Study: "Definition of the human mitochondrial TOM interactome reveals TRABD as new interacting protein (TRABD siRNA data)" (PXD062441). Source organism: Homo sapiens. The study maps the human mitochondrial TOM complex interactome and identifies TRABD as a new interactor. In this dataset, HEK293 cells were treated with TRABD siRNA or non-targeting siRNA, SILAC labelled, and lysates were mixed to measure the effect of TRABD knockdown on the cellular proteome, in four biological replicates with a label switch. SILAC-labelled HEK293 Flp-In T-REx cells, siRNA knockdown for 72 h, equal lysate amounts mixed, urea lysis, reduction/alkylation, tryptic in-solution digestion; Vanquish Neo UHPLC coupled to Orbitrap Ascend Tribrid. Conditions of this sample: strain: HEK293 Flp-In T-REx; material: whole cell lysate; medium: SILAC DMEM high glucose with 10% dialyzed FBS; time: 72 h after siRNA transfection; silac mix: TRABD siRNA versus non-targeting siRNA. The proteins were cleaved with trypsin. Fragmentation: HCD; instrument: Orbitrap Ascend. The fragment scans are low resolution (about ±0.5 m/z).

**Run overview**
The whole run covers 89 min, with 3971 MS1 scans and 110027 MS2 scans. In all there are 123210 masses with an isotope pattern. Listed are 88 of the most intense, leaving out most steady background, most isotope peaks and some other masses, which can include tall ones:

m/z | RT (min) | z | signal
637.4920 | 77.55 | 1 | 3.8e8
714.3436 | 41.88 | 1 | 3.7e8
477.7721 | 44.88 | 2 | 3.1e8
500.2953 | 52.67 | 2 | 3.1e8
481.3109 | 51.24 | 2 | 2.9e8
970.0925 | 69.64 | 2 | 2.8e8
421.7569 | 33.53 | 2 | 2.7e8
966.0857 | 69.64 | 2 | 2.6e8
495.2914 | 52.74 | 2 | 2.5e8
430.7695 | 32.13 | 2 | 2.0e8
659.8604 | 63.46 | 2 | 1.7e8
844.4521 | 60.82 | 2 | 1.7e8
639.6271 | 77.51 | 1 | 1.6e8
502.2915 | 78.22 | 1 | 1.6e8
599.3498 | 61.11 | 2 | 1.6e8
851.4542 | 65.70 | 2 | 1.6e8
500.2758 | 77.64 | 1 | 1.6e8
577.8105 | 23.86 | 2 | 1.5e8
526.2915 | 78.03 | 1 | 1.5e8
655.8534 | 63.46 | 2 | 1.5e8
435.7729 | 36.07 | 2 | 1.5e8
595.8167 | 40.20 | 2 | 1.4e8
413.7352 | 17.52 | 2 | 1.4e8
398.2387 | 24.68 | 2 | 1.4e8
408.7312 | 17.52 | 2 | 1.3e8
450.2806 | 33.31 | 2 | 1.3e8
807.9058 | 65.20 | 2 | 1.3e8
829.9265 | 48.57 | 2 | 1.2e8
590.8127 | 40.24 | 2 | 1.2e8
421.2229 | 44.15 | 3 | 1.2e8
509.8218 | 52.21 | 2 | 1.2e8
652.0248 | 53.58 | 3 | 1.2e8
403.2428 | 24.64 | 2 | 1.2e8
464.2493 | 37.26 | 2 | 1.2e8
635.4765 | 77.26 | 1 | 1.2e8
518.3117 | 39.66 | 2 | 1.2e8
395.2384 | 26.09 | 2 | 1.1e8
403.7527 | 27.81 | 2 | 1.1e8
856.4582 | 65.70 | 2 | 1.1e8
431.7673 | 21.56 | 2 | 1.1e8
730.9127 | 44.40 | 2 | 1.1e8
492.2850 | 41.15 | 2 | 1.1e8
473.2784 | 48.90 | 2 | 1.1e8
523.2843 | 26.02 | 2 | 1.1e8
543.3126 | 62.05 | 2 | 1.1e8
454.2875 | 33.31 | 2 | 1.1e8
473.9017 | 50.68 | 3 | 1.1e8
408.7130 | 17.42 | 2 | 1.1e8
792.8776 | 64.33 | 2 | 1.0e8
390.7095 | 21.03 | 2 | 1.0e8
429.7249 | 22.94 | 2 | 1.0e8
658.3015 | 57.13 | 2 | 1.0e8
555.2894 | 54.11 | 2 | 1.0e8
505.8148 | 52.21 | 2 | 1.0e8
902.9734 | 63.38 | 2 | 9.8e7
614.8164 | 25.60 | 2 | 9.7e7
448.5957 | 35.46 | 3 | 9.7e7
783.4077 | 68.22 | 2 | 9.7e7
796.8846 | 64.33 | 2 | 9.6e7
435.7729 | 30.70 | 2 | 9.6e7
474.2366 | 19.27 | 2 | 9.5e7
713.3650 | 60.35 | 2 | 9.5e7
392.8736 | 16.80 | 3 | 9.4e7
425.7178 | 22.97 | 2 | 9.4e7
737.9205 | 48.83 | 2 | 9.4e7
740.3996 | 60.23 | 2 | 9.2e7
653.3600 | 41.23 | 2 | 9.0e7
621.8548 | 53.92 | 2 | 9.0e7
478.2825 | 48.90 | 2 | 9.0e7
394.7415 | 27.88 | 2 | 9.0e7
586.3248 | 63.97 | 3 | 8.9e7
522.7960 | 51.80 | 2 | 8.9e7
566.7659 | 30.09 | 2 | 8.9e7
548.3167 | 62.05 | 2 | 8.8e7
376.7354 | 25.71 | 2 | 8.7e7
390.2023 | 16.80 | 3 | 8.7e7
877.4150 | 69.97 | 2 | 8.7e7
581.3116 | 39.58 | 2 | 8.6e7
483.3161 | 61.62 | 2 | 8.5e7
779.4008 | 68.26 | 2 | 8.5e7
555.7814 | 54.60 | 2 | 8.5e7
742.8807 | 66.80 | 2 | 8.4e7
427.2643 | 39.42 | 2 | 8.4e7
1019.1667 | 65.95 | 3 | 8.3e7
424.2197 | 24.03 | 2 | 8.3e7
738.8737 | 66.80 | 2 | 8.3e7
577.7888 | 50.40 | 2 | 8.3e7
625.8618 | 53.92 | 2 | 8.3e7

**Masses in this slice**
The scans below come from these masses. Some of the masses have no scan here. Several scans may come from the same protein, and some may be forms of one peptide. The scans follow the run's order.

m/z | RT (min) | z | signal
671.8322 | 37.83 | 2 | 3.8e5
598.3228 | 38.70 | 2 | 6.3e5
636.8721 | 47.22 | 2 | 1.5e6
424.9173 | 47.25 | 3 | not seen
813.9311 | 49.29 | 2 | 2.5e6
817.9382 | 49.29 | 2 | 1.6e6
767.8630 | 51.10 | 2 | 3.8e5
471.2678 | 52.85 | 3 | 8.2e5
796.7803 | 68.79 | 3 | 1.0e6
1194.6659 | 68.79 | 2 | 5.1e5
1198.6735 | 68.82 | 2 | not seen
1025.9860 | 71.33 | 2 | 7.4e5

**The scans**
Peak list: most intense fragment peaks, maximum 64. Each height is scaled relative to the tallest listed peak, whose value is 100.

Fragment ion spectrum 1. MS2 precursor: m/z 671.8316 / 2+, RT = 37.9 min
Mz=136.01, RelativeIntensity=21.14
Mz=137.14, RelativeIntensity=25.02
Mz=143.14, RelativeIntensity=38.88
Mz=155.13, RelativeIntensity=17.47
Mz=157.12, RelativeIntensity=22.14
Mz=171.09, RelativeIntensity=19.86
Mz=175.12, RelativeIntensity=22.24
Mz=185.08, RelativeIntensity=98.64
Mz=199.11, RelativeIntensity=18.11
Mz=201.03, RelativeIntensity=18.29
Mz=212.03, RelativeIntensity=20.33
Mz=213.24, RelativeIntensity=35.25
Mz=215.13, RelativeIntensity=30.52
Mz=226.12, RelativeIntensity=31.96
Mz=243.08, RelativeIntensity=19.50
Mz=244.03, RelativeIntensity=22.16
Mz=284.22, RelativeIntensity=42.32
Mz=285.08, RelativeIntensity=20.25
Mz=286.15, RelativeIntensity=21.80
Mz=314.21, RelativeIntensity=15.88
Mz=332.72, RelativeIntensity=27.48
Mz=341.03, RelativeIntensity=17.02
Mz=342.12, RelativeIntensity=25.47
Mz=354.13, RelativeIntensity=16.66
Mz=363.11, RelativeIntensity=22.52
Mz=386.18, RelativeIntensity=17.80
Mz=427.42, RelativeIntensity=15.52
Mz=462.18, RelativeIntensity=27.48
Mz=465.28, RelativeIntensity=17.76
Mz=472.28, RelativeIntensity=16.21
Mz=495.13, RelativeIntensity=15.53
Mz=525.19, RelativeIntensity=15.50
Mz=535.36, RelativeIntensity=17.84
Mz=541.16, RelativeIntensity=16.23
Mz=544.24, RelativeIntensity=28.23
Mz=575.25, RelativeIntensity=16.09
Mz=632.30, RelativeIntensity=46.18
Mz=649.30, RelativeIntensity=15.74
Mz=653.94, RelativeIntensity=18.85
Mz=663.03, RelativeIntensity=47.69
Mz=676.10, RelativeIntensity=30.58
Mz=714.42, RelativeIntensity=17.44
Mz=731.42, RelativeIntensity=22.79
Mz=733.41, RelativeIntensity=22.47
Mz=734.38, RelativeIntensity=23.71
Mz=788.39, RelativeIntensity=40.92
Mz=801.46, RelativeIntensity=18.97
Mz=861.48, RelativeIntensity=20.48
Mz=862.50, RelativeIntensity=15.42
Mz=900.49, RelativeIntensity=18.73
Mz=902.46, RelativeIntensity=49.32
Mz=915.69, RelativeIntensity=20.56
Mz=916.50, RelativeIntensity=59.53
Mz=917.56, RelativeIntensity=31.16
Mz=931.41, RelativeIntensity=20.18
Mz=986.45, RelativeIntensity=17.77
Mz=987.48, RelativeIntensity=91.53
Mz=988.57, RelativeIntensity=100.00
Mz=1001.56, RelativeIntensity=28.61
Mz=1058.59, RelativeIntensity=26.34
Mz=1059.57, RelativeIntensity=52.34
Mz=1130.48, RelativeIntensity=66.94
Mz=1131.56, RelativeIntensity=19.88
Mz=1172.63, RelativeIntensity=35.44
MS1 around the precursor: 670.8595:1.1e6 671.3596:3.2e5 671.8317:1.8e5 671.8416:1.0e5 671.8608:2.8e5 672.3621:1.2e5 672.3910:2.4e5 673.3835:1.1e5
Explained peaks:
ion	m/z
y_1	155.13
y_4	472.28
y_5	632.30
y_6	731.42
y_7	788.39
y_8	902.46
y_9	1001.56
y_10	1130.48
b_2	213.24
b_3	342.12
y_1-H2O	137.14
a_2	185.08
a_3	314.21
precursor-H2O^2	663.03
Interpretation: IVEVNGVC[+57.0215]MEGK[+8.0142] - 0.99
From: Na(+)/H(+) exchange regulatory cofactor NHE-RF1 (NHERF1, O14745)

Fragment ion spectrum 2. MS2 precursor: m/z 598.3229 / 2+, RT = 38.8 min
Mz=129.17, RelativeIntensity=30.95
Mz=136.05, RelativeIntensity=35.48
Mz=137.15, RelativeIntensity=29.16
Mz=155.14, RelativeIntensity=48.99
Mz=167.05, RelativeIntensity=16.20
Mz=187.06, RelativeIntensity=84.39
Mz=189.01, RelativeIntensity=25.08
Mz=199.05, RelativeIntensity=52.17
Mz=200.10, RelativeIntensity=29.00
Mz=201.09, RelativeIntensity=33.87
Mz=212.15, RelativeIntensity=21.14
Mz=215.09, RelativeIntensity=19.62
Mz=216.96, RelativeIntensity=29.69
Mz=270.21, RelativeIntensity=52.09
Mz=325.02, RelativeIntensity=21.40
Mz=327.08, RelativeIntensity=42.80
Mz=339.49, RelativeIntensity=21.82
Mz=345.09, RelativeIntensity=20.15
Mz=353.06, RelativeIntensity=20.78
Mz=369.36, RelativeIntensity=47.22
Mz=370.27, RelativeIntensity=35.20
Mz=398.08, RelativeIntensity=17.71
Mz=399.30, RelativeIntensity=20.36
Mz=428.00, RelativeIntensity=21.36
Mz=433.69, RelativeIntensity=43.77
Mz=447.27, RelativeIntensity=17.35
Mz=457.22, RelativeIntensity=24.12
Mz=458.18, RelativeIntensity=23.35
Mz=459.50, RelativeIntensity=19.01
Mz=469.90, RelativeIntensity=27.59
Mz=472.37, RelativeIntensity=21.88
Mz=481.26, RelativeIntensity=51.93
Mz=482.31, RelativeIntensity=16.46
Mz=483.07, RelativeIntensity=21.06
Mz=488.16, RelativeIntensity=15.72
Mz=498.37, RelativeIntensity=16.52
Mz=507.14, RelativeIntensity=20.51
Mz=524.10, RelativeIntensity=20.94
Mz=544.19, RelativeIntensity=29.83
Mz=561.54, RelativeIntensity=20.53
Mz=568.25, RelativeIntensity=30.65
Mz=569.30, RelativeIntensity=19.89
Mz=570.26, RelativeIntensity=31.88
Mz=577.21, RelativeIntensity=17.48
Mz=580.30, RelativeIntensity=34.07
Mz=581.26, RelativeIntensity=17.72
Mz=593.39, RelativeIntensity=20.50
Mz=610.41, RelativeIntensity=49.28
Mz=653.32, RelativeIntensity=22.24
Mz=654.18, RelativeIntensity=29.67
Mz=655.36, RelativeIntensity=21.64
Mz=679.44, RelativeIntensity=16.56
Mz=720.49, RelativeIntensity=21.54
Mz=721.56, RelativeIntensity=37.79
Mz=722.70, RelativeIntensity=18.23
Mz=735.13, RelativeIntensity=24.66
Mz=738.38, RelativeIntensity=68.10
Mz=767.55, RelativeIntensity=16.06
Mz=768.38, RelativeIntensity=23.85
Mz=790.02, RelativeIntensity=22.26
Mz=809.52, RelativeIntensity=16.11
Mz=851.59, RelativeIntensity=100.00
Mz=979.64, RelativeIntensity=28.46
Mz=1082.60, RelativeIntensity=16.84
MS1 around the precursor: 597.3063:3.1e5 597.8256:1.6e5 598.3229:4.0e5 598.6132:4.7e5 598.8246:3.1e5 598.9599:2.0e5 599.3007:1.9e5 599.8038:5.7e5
Explained peaks:
ion	m/z
y_1	155.14
y_2	270.21
y_3	369.36
y_4	482.31
y_5	610.41
y_6	738.38
y_7	851.59
y_8	979.64
b_3	345.09
y_5-NH3	593.39
y_6-H2O	720.49
b_2-H2O	199.05
b_3-H2O	327.08
b_7-H2O	809.52
Interpretation: DTQLQQIVDK[+8.0142] - 0.99
From: Calcineurin subunit B type 1 (PPP3R1, P63098)

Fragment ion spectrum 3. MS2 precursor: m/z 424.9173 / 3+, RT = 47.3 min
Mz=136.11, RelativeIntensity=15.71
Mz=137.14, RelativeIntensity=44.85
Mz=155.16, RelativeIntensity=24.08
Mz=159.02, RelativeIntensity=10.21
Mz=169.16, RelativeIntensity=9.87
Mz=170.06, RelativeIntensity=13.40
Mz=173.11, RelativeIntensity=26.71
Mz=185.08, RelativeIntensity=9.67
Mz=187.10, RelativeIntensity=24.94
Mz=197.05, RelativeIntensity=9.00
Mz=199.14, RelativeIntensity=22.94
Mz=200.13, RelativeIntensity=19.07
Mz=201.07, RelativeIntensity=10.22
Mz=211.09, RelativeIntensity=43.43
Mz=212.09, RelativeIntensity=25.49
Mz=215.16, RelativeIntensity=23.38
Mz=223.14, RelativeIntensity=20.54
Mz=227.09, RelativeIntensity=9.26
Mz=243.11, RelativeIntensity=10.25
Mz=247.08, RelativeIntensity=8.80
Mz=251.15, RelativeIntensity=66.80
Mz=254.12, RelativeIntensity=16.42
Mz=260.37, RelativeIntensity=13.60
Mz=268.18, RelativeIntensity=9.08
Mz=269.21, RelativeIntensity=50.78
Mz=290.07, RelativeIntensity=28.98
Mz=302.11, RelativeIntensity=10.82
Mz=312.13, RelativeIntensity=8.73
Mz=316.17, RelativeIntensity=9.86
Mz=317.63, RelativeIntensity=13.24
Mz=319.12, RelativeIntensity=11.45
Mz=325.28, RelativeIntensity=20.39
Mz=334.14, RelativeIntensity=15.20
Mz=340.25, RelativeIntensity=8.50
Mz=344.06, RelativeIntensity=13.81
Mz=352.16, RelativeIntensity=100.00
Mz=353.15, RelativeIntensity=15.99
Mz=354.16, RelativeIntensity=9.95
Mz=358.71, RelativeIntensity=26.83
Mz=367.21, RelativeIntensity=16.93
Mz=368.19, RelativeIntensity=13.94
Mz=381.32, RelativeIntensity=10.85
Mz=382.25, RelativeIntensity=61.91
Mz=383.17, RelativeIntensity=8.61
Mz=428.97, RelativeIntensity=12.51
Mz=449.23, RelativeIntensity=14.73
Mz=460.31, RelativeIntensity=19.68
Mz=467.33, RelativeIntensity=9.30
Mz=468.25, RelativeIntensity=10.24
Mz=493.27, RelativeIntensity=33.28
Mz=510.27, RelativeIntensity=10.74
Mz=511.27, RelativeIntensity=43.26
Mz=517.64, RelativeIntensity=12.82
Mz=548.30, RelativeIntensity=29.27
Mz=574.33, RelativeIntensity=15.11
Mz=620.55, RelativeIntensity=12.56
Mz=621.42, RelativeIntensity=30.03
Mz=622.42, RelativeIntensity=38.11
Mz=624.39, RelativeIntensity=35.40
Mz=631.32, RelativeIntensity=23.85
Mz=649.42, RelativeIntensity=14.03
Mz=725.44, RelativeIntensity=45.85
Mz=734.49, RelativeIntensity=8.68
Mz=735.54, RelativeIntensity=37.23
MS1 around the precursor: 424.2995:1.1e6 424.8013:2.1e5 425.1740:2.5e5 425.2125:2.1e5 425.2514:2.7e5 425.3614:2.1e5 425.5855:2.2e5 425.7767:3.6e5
Explained peaks:
ion	m/z
y_1	155.16
y_3	269.21
y_4	382.25
y_5	511.27
y_6	624.39
y_7	725.44
b_2	251.15
b_3	352.16
b_4	449.23
b_5	548.30
b_6	649.42
b_6^2	325.28
y_1-H2O	137.14
b_3-H2O	334.14
b_6-H2O	631.32
a_2	223.14
b_3+i	353.15
y_4+i	383.17
Interpretation: HLTPVTLELGGK[+8.0142] - 0.99
From: Aldehyde dehydrogenase family 3 member A2 (ALDH3A2, P51648) (or a close relative)

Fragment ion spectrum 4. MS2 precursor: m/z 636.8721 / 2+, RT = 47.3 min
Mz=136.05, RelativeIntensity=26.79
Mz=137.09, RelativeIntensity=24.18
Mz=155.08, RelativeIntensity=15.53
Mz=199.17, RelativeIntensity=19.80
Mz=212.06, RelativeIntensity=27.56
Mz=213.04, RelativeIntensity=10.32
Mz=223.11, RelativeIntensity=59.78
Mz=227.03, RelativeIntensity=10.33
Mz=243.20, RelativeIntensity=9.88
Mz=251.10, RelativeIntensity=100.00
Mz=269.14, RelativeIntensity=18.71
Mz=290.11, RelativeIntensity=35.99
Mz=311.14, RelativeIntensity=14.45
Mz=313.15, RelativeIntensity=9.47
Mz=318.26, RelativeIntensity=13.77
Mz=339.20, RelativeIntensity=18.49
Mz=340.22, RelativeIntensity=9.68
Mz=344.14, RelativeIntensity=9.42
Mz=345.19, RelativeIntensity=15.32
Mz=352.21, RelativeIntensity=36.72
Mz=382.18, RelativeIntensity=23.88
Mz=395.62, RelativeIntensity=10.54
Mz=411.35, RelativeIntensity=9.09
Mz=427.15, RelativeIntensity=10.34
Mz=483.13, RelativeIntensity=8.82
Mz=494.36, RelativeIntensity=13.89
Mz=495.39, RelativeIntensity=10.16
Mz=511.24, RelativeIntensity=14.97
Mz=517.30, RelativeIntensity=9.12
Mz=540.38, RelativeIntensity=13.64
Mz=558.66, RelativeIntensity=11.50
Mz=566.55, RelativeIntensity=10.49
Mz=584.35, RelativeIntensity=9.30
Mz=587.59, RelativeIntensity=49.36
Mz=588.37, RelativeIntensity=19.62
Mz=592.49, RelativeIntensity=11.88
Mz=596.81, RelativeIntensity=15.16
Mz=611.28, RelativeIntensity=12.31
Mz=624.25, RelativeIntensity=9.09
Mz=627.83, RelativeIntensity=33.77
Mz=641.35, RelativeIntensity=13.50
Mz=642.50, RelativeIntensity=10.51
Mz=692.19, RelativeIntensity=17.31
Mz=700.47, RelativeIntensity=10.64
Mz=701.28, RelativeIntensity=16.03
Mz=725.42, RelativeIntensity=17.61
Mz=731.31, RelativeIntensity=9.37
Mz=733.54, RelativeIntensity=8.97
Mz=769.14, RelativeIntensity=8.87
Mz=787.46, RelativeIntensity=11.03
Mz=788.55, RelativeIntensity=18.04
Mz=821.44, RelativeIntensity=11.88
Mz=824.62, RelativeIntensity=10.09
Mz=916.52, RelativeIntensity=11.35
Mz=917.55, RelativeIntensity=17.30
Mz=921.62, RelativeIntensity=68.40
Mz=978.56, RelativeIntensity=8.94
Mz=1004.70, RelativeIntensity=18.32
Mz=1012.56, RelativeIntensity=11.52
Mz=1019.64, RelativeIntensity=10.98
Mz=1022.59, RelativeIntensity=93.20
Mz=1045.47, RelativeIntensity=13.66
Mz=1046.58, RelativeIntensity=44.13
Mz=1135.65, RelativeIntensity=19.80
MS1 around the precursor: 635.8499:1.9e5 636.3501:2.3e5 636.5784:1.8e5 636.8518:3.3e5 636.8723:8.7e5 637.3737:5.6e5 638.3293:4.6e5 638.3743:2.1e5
The same neutral mass as scan 3, in a different charge state and at about the same time. Shared peaks include scan 3's b_2, b_3, y_1, y_3, y_4, y_5, y_6 and y_7.
Explained peaks:
ion	m/z
y_1	155.08
y_2	212.06
y_3	269.14
y_4	382.18
y_5	511.24
y_6	624.25
y_7	725.42
y_8	824.62
y_9	921.62
y_10	1022.59
y_11	1135.65
b_2	251.10
b_3	352.21
a_2	223.11
precursor-H2O^2	627.83
Interpretation: HLTPVTLELGGK[+8.0142] - 0.99
From: Aldehyde dehydrogenase family 3 member A2 (ALDH3A2, P51648) (or a close relative)

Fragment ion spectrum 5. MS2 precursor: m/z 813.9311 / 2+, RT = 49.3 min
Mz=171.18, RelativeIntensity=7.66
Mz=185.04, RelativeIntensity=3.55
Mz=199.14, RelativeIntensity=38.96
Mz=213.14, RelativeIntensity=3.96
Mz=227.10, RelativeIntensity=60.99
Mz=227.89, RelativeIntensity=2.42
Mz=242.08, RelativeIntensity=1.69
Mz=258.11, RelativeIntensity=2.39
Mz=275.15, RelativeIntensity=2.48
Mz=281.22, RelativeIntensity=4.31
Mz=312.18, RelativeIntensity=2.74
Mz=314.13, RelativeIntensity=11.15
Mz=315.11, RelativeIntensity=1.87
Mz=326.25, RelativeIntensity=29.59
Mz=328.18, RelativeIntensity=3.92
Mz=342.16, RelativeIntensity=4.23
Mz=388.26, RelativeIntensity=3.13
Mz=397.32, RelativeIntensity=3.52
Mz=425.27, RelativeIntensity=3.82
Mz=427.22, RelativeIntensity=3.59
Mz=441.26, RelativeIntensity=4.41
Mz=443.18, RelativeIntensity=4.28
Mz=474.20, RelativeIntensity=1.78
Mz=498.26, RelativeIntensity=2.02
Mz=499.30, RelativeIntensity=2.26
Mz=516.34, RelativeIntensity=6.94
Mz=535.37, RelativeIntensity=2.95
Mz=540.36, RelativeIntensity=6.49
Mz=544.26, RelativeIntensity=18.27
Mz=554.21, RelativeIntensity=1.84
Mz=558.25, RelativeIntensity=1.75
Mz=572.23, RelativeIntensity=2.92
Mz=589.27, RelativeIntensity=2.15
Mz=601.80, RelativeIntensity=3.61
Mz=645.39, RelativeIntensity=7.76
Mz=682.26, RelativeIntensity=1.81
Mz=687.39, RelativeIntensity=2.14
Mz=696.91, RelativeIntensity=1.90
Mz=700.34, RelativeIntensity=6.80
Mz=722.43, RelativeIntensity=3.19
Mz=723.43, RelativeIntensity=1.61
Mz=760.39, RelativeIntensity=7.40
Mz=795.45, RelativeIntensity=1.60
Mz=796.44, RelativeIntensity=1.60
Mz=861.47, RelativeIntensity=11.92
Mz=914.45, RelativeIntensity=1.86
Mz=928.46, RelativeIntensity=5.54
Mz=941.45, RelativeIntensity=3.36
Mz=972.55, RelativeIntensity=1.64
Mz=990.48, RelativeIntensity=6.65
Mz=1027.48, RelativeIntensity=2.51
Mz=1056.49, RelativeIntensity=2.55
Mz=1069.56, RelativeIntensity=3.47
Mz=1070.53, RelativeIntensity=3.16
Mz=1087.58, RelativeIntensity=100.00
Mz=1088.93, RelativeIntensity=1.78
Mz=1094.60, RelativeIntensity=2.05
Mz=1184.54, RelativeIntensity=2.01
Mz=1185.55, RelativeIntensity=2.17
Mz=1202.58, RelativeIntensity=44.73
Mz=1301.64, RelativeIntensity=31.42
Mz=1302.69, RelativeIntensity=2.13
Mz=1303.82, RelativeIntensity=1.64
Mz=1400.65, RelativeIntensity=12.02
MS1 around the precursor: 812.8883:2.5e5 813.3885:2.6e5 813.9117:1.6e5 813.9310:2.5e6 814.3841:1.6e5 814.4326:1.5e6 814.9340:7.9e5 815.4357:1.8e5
Explained peaks:
ion	m/z
y_2	275.15
y_3	388.26
y_4	516.34
y_5	645.39
y_6	760.39
y_7	861.47
y_8	990.48
y_9	1087.58
y_9^2	544.26
y_10	1202.58
y_10^2	601.80
y_11	1301.64
y_12	1400.65
b_2	227.10
b_3	326.25
b_4	425.27
b_5	540.36
y_2-NH3	258.11
y_4-H2O	498.26
y_4-NH3	499.30
y_9-H2O	1069.56
y_10-H2O	1184.54
y_10-NH3	1185.55
a_2	199.14
a_4	397.32
y_11+i	1302.69
Interpretation: LLVVDPETDEQLQK - 0.99
From: Na(+)/H(+) exchange regulatory cofactor NHE-RF1 (NHERF1, O14745)

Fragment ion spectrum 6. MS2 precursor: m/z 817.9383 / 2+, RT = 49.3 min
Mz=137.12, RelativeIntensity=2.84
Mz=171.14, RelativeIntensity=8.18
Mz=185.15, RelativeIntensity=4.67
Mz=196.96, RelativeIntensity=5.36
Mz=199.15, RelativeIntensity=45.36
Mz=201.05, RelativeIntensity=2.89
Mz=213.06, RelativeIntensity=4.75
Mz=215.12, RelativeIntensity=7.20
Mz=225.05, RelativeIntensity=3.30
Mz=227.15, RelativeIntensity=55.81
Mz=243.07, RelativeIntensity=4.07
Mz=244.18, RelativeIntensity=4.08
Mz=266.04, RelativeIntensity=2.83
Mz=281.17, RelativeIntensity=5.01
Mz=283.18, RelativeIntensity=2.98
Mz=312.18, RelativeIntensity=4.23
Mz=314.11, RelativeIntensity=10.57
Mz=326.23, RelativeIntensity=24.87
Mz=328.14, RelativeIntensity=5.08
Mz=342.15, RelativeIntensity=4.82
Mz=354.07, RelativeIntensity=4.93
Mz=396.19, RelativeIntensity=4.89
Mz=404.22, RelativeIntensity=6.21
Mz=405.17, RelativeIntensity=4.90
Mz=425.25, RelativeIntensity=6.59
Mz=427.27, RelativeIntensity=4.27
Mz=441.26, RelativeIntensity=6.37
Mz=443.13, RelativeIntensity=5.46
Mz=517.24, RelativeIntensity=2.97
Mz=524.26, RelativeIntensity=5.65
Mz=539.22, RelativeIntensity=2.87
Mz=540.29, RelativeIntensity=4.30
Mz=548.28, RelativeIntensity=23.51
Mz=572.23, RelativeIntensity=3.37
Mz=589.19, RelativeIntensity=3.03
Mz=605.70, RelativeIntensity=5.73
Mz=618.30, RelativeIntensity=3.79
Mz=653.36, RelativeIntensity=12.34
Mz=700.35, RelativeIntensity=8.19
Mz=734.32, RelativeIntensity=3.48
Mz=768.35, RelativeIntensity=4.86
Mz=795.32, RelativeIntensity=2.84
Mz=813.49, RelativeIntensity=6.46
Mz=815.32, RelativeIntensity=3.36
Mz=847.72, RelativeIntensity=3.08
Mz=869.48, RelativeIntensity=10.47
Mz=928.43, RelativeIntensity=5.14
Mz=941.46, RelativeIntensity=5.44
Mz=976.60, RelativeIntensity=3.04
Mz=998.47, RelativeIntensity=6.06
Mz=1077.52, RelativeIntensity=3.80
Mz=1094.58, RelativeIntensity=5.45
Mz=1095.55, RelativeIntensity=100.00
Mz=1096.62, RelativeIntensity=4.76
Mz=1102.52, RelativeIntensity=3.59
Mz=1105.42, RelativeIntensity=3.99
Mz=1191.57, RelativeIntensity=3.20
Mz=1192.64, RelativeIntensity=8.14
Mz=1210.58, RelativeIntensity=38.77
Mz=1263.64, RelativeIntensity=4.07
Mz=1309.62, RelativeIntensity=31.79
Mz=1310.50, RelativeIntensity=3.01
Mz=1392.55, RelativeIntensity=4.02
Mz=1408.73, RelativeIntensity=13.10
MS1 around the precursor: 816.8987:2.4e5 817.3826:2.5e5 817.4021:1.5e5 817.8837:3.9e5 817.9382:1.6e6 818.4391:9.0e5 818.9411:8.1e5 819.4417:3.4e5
Relative to scan 5, the neutral mass is about 8.01 Da heavier. Shared peaks include scan 5's b_2, b_3, b_4 and b_5. Shifted by that mass: scan 5's y_2 to 283.18, y_3 to 396.19, y_4 to 524.26, y_5 to 653.36, y_6 to 768.35.
Explained peaks:
ion	m/z
y_2	283.18
y_3	396.19
y_4	524.26
y_5	653.36
y_6	768.35
y_7	869.48
y_8	998.47
y_9	1095.55
y_9^2	548.28
y_10	1210.58
y_11	1309.62
y_12	1408.73
b_2	227.15
b_3	326.23
b_4	425.25
b_5	540.29
y_1-H2O	137.12
y_9-H2O	1077.52
y_10-H2O	1192.64
a_2	199.15
y_9+i	1096.62
y_11+i	1310.50
Interpretation: LLVVDPETDEQLQK[+8.0142] - 0.99
From: Na(+)/H(+) exchange regulatory cofactor NHE-RF1 (NHERF1, O14745)

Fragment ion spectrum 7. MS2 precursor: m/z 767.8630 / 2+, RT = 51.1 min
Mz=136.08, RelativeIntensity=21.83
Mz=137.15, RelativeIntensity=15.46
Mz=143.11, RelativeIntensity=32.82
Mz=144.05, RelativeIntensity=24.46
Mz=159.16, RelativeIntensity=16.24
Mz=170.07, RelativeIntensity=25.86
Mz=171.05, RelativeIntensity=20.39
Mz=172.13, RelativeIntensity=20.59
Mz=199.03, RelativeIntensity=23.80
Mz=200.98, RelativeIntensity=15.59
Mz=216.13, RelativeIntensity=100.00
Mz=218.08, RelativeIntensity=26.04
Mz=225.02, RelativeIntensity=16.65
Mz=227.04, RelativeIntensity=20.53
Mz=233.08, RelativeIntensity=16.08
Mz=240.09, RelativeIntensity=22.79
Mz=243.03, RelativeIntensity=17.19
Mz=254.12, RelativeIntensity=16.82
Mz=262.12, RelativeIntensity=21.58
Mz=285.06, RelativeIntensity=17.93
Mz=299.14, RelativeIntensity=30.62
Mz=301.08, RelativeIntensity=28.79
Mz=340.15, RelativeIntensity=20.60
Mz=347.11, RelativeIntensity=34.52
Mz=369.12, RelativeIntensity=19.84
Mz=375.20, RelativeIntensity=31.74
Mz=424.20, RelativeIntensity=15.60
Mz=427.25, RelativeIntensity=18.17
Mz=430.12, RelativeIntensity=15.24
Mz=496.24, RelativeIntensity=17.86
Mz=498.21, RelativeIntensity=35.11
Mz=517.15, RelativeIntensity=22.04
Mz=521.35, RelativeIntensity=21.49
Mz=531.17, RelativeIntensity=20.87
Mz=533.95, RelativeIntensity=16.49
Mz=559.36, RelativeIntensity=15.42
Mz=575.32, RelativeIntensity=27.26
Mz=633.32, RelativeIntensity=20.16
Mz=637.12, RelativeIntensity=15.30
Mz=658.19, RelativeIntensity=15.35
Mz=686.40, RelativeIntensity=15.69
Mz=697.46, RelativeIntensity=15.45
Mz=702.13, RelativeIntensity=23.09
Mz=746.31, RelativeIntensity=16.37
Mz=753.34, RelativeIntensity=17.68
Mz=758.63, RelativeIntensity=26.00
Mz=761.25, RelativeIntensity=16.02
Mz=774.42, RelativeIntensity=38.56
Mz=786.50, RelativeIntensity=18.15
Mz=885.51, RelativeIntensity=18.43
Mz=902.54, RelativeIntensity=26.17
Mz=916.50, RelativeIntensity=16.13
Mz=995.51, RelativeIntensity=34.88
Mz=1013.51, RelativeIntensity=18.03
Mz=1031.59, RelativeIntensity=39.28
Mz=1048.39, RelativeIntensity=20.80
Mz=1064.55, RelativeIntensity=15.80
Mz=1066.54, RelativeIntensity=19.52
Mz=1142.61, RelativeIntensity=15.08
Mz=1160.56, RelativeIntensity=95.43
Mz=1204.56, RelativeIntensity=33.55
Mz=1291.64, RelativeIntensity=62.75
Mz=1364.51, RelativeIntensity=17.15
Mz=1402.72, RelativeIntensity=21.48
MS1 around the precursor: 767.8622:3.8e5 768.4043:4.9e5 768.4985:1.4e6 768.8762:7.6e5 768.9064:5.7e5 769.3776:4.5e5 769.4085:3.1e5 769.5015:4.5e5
Explained peaks:
ion	m/z
y_2	262.12
y_3	375.20
y_5	575.32
y_7	774.42
y_8	902.54
y_9	1031.59
y_10	1160.56
y_11	1291.64
b_4	633.32
b_5	761.25
y_6-NH3	686.40
y_8-NH3	885.51
y_9-H2O	1013.51
a_1	216.13
a_2	347.11
imm W	159.16
Interpretation: [+57.0215]-WMEEQAQSLIDK - 0.85
From: U1 small nuclear ribonucleoprotein C (SNRPC, P09234)

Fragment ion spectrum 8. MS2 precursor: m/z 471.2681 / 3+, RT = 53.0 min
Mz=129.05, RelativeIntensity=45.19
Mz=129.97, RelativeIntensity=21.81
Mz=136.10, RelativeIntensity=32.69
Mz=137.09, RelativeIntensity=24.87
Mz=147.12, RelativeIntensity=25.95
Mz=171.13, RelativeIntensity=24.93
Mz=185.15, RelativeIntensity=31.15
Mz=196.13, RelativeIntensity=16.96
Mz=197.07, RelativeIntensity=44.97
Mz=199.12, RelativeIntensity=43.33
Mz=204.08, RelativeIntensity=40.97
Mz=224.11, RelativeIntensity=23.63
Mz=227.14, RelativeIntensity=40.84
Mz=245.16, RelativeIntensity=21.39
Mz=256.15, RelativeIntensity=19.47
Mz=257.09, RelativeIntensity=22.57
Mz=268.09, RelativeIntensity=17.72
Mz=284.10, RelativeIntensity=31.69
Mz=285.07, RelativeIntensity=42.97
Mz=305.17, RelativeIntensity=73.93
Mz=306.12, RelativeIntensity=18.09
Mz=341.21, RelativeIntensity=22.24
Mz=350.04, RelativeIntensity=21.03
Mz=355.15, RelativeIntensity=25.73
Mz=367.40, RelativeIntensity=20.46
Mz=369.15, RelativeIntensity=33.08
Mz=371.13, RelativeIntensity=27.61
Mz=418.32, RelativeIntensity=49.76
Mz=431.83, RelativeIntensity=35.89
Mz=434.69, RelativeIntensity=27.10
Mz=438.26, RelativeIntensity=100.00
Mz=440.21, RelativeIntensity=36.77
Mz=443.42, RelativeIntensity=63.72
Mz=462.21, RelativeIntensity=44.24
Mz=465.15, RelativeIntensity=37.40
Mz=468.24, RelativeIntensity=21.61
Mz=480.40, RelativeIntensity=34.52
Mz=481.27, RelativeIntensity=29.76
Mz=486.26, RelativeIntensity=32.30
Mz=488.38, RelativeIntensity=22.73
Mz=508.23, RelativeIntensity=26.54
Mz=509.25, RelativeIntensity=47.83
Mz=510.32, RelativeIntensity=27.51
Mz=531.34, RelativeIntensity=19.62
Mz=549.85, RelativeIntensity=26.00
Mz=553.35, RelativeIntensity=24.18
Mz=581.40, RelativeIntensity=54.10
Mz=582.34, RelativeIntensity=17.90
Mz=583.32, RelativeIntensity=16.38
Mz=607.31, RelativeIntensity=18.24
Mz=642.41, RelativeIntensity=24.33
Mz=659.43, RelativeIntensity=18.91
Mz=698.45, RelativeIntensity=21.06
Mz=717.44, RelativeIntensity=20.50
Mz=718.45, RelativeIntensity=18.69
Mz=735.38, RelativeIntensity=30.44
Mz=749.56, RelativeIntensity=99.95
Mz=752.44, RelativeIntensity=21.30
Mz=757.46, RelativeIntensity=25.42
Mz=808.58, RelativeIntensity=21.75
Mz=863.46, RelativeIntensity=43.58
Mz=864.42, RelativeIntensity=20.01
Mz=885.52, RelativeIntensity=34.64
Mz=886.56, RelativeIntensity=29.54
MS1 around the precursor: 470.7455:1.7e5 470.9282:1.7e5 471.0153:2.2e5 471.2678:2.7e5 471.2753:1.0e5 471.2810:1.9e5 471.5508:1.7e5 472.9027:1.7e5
Explained peaks:
ion	m/z
y_1	185.15
y_2	284.10
y_4	468.24
y_7	749.56
y_10^2	549.85
y_11^2	607.31
b_2	199.12
a_2	171.13
b_10^2 or b_5-H2O	508.23
Interpretation: VVDPDHPLAALVR[+10.0083] - 0.99
From: Splicing factor, suppressor of white-apricot homolog (SFSWAP, Q12872)

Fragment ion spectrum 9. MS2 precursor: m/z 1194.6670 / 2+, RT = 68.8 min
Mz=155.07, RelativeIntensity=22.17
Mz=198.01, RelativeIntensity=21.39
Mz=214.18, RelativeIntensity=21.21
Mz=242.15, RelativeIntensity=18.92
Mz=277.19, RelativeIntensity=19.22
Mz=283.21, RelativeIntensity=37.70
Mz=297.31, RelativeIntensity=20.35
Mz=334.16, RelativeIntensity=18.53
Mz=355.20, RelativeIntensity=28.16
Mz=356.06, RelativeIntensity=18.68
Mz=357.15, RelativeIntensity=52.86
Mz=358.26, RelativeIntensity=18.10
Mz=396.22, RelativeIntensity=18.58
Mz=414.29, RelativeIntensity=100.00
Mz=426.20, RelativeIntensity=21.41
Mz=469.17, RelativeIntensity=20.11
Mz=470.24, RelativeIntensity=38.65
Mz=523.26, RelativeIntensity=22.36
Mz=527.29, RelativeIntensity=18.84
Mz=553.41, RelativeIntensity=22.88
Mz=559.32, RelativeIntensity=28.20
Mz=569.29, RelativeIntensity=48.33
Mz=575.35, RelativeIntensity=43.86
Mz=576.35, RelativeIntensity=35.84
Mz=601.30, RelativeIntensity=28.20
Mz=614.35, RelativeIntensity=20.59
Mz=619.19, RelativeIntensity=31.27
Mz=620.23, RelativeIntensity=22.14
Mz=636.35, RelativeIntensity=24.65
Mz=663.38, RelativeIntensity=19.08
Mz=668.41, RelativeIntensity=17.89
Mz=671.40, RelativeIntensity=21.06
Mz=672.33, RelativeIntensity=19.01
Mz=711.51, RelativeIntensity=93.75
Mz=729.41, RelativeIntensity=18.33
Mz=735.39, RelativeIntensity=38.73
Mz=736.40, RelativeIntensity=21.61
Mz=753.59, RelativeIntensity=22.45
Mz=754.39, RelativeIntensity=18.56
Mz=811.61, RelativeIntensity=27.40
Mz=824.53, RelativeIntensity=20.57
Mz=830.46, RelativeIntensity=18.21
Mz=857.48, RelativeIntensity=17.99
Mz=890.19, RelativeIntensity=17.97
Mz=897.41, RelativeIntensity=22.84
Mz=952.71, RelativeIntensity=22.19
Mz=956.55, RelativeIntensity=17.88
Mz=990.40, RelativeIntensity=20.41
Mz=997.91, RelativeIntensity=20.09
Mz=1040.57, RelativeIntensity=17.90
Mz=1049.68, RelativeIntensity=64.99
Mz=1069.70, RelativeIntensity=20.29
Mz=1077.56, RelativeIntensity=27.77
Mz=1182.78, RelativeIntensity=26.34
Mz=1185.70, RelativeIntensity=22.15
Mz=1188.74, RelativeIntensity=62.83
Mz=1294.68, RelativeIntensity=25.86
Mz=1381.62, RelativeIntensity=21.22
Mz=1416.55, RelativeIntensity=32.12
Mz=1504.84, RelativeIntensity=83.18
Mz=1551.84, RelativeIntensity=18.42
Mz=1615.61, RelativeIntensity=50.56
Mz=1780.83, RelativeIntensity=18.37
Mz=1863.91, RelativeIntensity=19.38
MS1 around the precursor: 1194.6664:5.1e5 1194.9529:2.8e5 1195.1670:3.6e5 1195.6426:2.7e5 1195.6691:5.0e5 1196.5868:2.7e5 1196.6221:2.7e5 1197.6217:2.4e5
Explained peaks:
ion	m/z
y_4	414.29
y_5	527.29
y_6	614.35
y_7	711.51
y_8	824.53
y_10	952.71
y_11	1049.68
y_13^2	619.19
y_14	1294.68
y_15	1381.62
y_17	1551.84
y_20	1863.91
b_2	242.15
b_3	355.20
y_4-H2O	396.22
b_10-NH3	990.40
b_11-NH3	1077.56
a_2	214.18
precursor-H2O^2	1185.70
Interpretation: QILLGPNTGLSGGMPGALPSLPGKI - 0.99
From: Mitochondrial import receptor subunit TOM22 homolog (TOMM22, Q9NS69)

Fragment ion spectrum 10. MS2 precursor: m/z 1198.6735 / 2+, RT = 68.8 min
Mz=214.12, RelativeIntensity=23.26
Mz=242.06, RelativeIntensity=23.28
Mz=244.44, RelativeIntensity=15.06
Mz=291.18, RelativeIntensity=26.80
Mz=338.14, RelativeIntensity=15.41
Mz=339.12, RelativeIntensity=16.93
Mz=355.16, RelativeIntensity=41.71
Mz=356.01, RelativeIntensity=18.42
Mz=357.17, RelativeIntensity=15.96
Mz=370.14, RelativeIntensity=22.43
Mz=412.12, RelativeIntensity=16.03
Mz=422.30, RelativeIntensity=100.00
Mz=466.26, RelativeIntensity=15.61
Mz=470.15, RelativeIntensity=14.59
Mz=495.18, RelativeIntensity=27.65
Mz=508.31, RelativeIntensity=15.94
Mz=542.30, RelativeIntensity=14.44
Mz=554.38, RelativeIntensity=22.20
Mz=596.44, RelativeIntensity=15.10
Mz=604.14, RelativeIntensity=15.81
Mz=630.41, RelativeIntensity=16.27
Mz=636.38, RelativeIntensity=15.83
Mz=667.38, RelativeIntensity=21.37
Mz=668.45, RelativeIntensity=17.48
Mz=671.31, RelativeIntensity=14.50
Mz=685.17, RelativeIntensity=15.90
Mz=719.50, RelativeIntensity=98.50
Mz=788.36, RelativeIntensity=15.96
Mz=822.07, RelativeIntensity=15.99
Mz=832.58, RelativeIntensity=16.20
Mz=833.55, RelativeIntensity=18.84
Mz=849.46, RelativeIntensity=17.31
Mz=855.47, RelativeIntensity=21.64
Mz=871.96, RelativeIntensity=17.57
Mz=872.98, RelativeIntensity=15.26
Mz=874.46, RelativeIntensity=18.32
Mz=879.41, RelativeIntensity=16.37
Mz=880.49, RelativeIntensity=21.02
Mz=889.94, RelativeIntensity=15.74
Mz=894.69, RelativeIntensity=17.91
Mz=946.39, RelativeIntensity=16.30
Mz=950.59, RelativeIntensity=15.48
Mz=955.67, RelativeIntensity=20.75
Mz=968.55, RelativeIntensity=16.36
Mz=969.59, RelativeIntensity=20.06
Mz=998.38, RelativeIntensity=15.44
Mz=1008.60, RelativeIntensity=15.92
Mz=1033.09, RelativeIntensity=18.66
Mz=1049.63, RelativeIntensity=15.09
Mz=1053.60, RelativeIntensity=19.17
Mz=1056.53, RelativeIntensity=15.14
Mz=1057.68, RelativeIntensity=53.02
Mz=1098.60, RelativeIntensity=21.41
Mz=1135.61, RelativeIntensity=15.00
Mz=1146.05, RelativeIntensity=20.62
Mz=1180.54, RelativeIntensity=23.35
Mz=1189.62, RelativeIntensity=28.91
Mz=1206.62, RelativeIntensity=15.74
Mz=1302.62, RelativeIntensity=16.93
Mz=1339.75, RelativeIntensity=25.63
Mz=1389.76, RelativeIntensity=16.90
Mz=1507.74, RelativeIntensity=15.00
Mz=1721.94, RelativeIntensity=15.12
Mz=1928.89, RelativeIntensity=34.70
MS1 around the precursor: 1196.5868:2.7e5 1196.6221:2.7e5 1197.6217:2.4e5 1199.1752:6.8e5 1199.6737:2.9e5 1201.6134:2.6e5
Compared with scan 9, this peptide measures about 8.01 Da heavier. The peaks in common include that scan's b_2 and b_3. Shifted by that mass: scan 9's y_4 to 422.30, y_7 to 719.50, y_8 to 832.58, y_11 to 1057.68, y_14 to 1302.62.
Explained peaks:
ion	m/z
y_4	422.30
y_7	719.50
y_8	832.58
y_11	1057.68
y_14	1302.62
y_15	1389.76
y_21	1928.89
b_2	242.06
b_3	355.16
b_14	1339.75
b_3-NH3	338.14
b_5-NH3	508.31
a_2	214.12
precursor-H2O^2	1189.62
Interpretation: QILLGPNTGLSGGMPGALPSLPGK[+8.0142]I - 0.90
From: Mitochondrial import receptor subunit TOM22 homolog (TOMM22, Q9NS69)

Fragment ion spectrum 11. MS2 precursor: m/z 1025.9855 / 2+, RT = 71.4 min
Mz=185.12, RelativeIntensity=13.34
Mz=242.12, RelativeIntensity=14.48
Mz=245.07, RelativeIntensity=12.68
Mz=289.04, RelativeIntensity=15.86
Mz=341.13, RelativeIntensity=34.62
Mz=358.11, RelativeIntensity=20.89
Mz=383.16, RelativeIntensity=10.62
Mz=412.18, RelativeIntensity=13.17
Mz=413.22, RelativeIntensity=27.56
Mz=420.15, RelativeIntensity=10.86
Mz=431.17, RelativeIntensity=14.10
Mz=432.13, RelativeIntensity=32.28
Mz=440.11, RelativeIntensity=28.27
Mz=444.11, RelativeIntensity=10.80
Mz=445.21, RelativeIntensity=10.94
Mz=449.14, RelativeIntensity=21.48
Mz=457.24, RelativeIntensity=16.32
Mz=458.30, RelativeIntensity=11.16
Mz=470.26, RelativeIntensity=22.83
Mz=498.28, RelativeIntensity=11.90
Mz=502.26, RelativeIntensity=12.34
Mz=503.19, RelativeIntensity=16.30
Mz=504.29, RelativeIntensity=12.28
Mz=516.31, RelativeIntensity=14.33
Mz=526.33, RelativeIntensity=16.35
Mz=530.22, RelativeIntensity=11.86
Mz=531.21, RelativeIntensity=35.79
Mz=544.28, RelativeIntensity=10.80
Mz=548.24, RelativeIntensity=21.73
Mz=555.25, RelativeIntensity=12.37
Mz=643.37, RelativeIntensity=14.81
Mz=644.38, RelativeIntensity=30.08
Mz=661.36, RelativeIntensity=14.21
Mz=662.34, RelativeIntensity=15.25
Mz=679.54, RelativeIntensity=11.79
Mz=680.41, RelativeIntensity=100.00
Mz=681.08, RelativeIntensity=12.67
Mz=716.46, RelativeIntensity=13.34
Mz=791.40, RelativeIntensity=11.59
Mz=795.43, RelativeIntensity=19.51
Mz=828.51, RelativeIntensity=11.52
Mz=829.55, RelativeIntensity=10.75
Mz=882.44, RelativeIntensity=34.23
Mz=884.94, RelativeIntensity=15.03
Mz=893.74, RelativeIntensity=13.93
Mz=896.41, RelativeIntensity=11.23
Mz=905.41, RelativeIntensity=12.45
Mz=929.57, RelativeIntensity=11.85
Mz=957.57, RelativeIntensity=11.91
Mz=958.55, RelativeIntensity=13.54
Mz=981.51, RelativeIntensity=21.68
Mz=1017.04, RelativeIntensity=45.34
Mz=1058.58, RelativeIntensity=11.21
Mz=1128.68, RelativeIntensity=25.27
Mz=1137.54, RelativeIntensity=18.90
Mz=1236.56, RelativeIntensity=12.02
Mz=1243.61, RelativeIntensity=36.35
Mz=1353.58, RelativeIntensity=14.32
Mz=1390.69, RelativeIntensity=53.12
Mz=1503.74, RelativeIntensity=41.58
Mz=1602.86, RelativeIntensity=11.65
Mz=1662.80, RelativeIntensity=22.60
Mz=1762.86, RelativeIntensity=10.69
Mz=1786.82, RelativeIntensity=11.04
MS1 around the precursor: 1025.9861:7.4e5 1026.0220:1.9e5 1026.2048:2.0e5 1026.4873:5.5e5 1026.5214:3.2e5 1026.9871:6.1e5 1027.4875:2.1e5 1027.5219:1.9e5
Explained peaks:
ion	m/z
y_3	383.16
y_4	470.26
y_6	680.41
y_7	795.43
y_8	882.44
y_9	981.51
y_10	1128.68
y_11	1243.61
y_12	1390.69
y_13	1503.74
y_14	1602.86
y_15	1762.86
b_2	289.04
b_3	449.14
b_4	548.24
b_5	661.36
y_6-H2O	662.34
b_3-H2O	431.17
b_3-NH3	432.13
b_4-H2O	530.22
b_4-NH3	531.21
b_5-H2O	643.37
b_5-NH3	644.38
b_6-NH3	791.40
b_7-H2O	905.41
b_11-H2O	1353.58
precursor-H2O^2	1017.04
Interpretation: QC[+57.0215]C[+57.0215]VLFDFVSDPLSDLK[+8.0142] - 0.99
From: Serine/threonine-protein phosphatase 2A 56 kDa regulatory subunit delta isoform (PPP2R5D, Q14738) (or a close relative)

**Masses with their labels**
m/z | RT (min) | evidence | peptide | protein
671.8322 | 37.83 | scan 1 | IVEVNGVC[+57.0215]MEGK[+8.0142] | NHERF1
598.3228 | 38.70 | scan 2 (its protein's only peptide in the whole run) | DTQLQQIVDK[+8.0142] | PPP3R1 (rests on one peptide)
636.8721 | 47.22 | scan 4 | HLTPVTLELGGK[+8.0142] | ALDH3A2 (or a close relative)
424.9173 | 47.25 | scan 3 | HLTPVTLELGGK[+8.0142] | ALDH3A2 (or a close relative)
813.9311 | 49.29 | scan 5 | LLVVDPETDEQLQK | NHERF1
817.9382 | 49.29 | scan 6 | LLVVDPETDEQLQK[+8.0142] | NHERF1
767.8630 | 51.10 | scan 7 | [+57.0215]-WMEEQAQSLIDK | SNRPC
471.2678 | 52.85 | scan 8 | VVDPDHPLAALVR[+10.0083] | SFSWAP
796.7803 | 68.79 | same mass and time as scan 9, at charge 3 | QILLGPNTGLSGGMPGALPSLPGKI | TOMM22
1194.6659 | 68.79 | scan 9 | QILLGPNTGLSGGMPGALPSLPGKI | TOMM22
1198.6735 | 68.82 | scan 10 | QILLGPNTGLSGGMPGALPSLPGK[+8.0142]I | TOMM22
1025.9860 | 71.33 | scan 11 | QC[+57.0215]C[+57.0215]VLFDFVSDPLSDLK[+8.0142] | PPP2R5D (or a close relative)

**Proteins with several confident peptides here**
- Scans 1, 5 and 6: 2 peptides of Na(+)/H(+) exchange regulatory cofactor NHE-RF1 (NHERF1, O14745). These scans cover residues 88-101 and 199-210 of its 358 residues.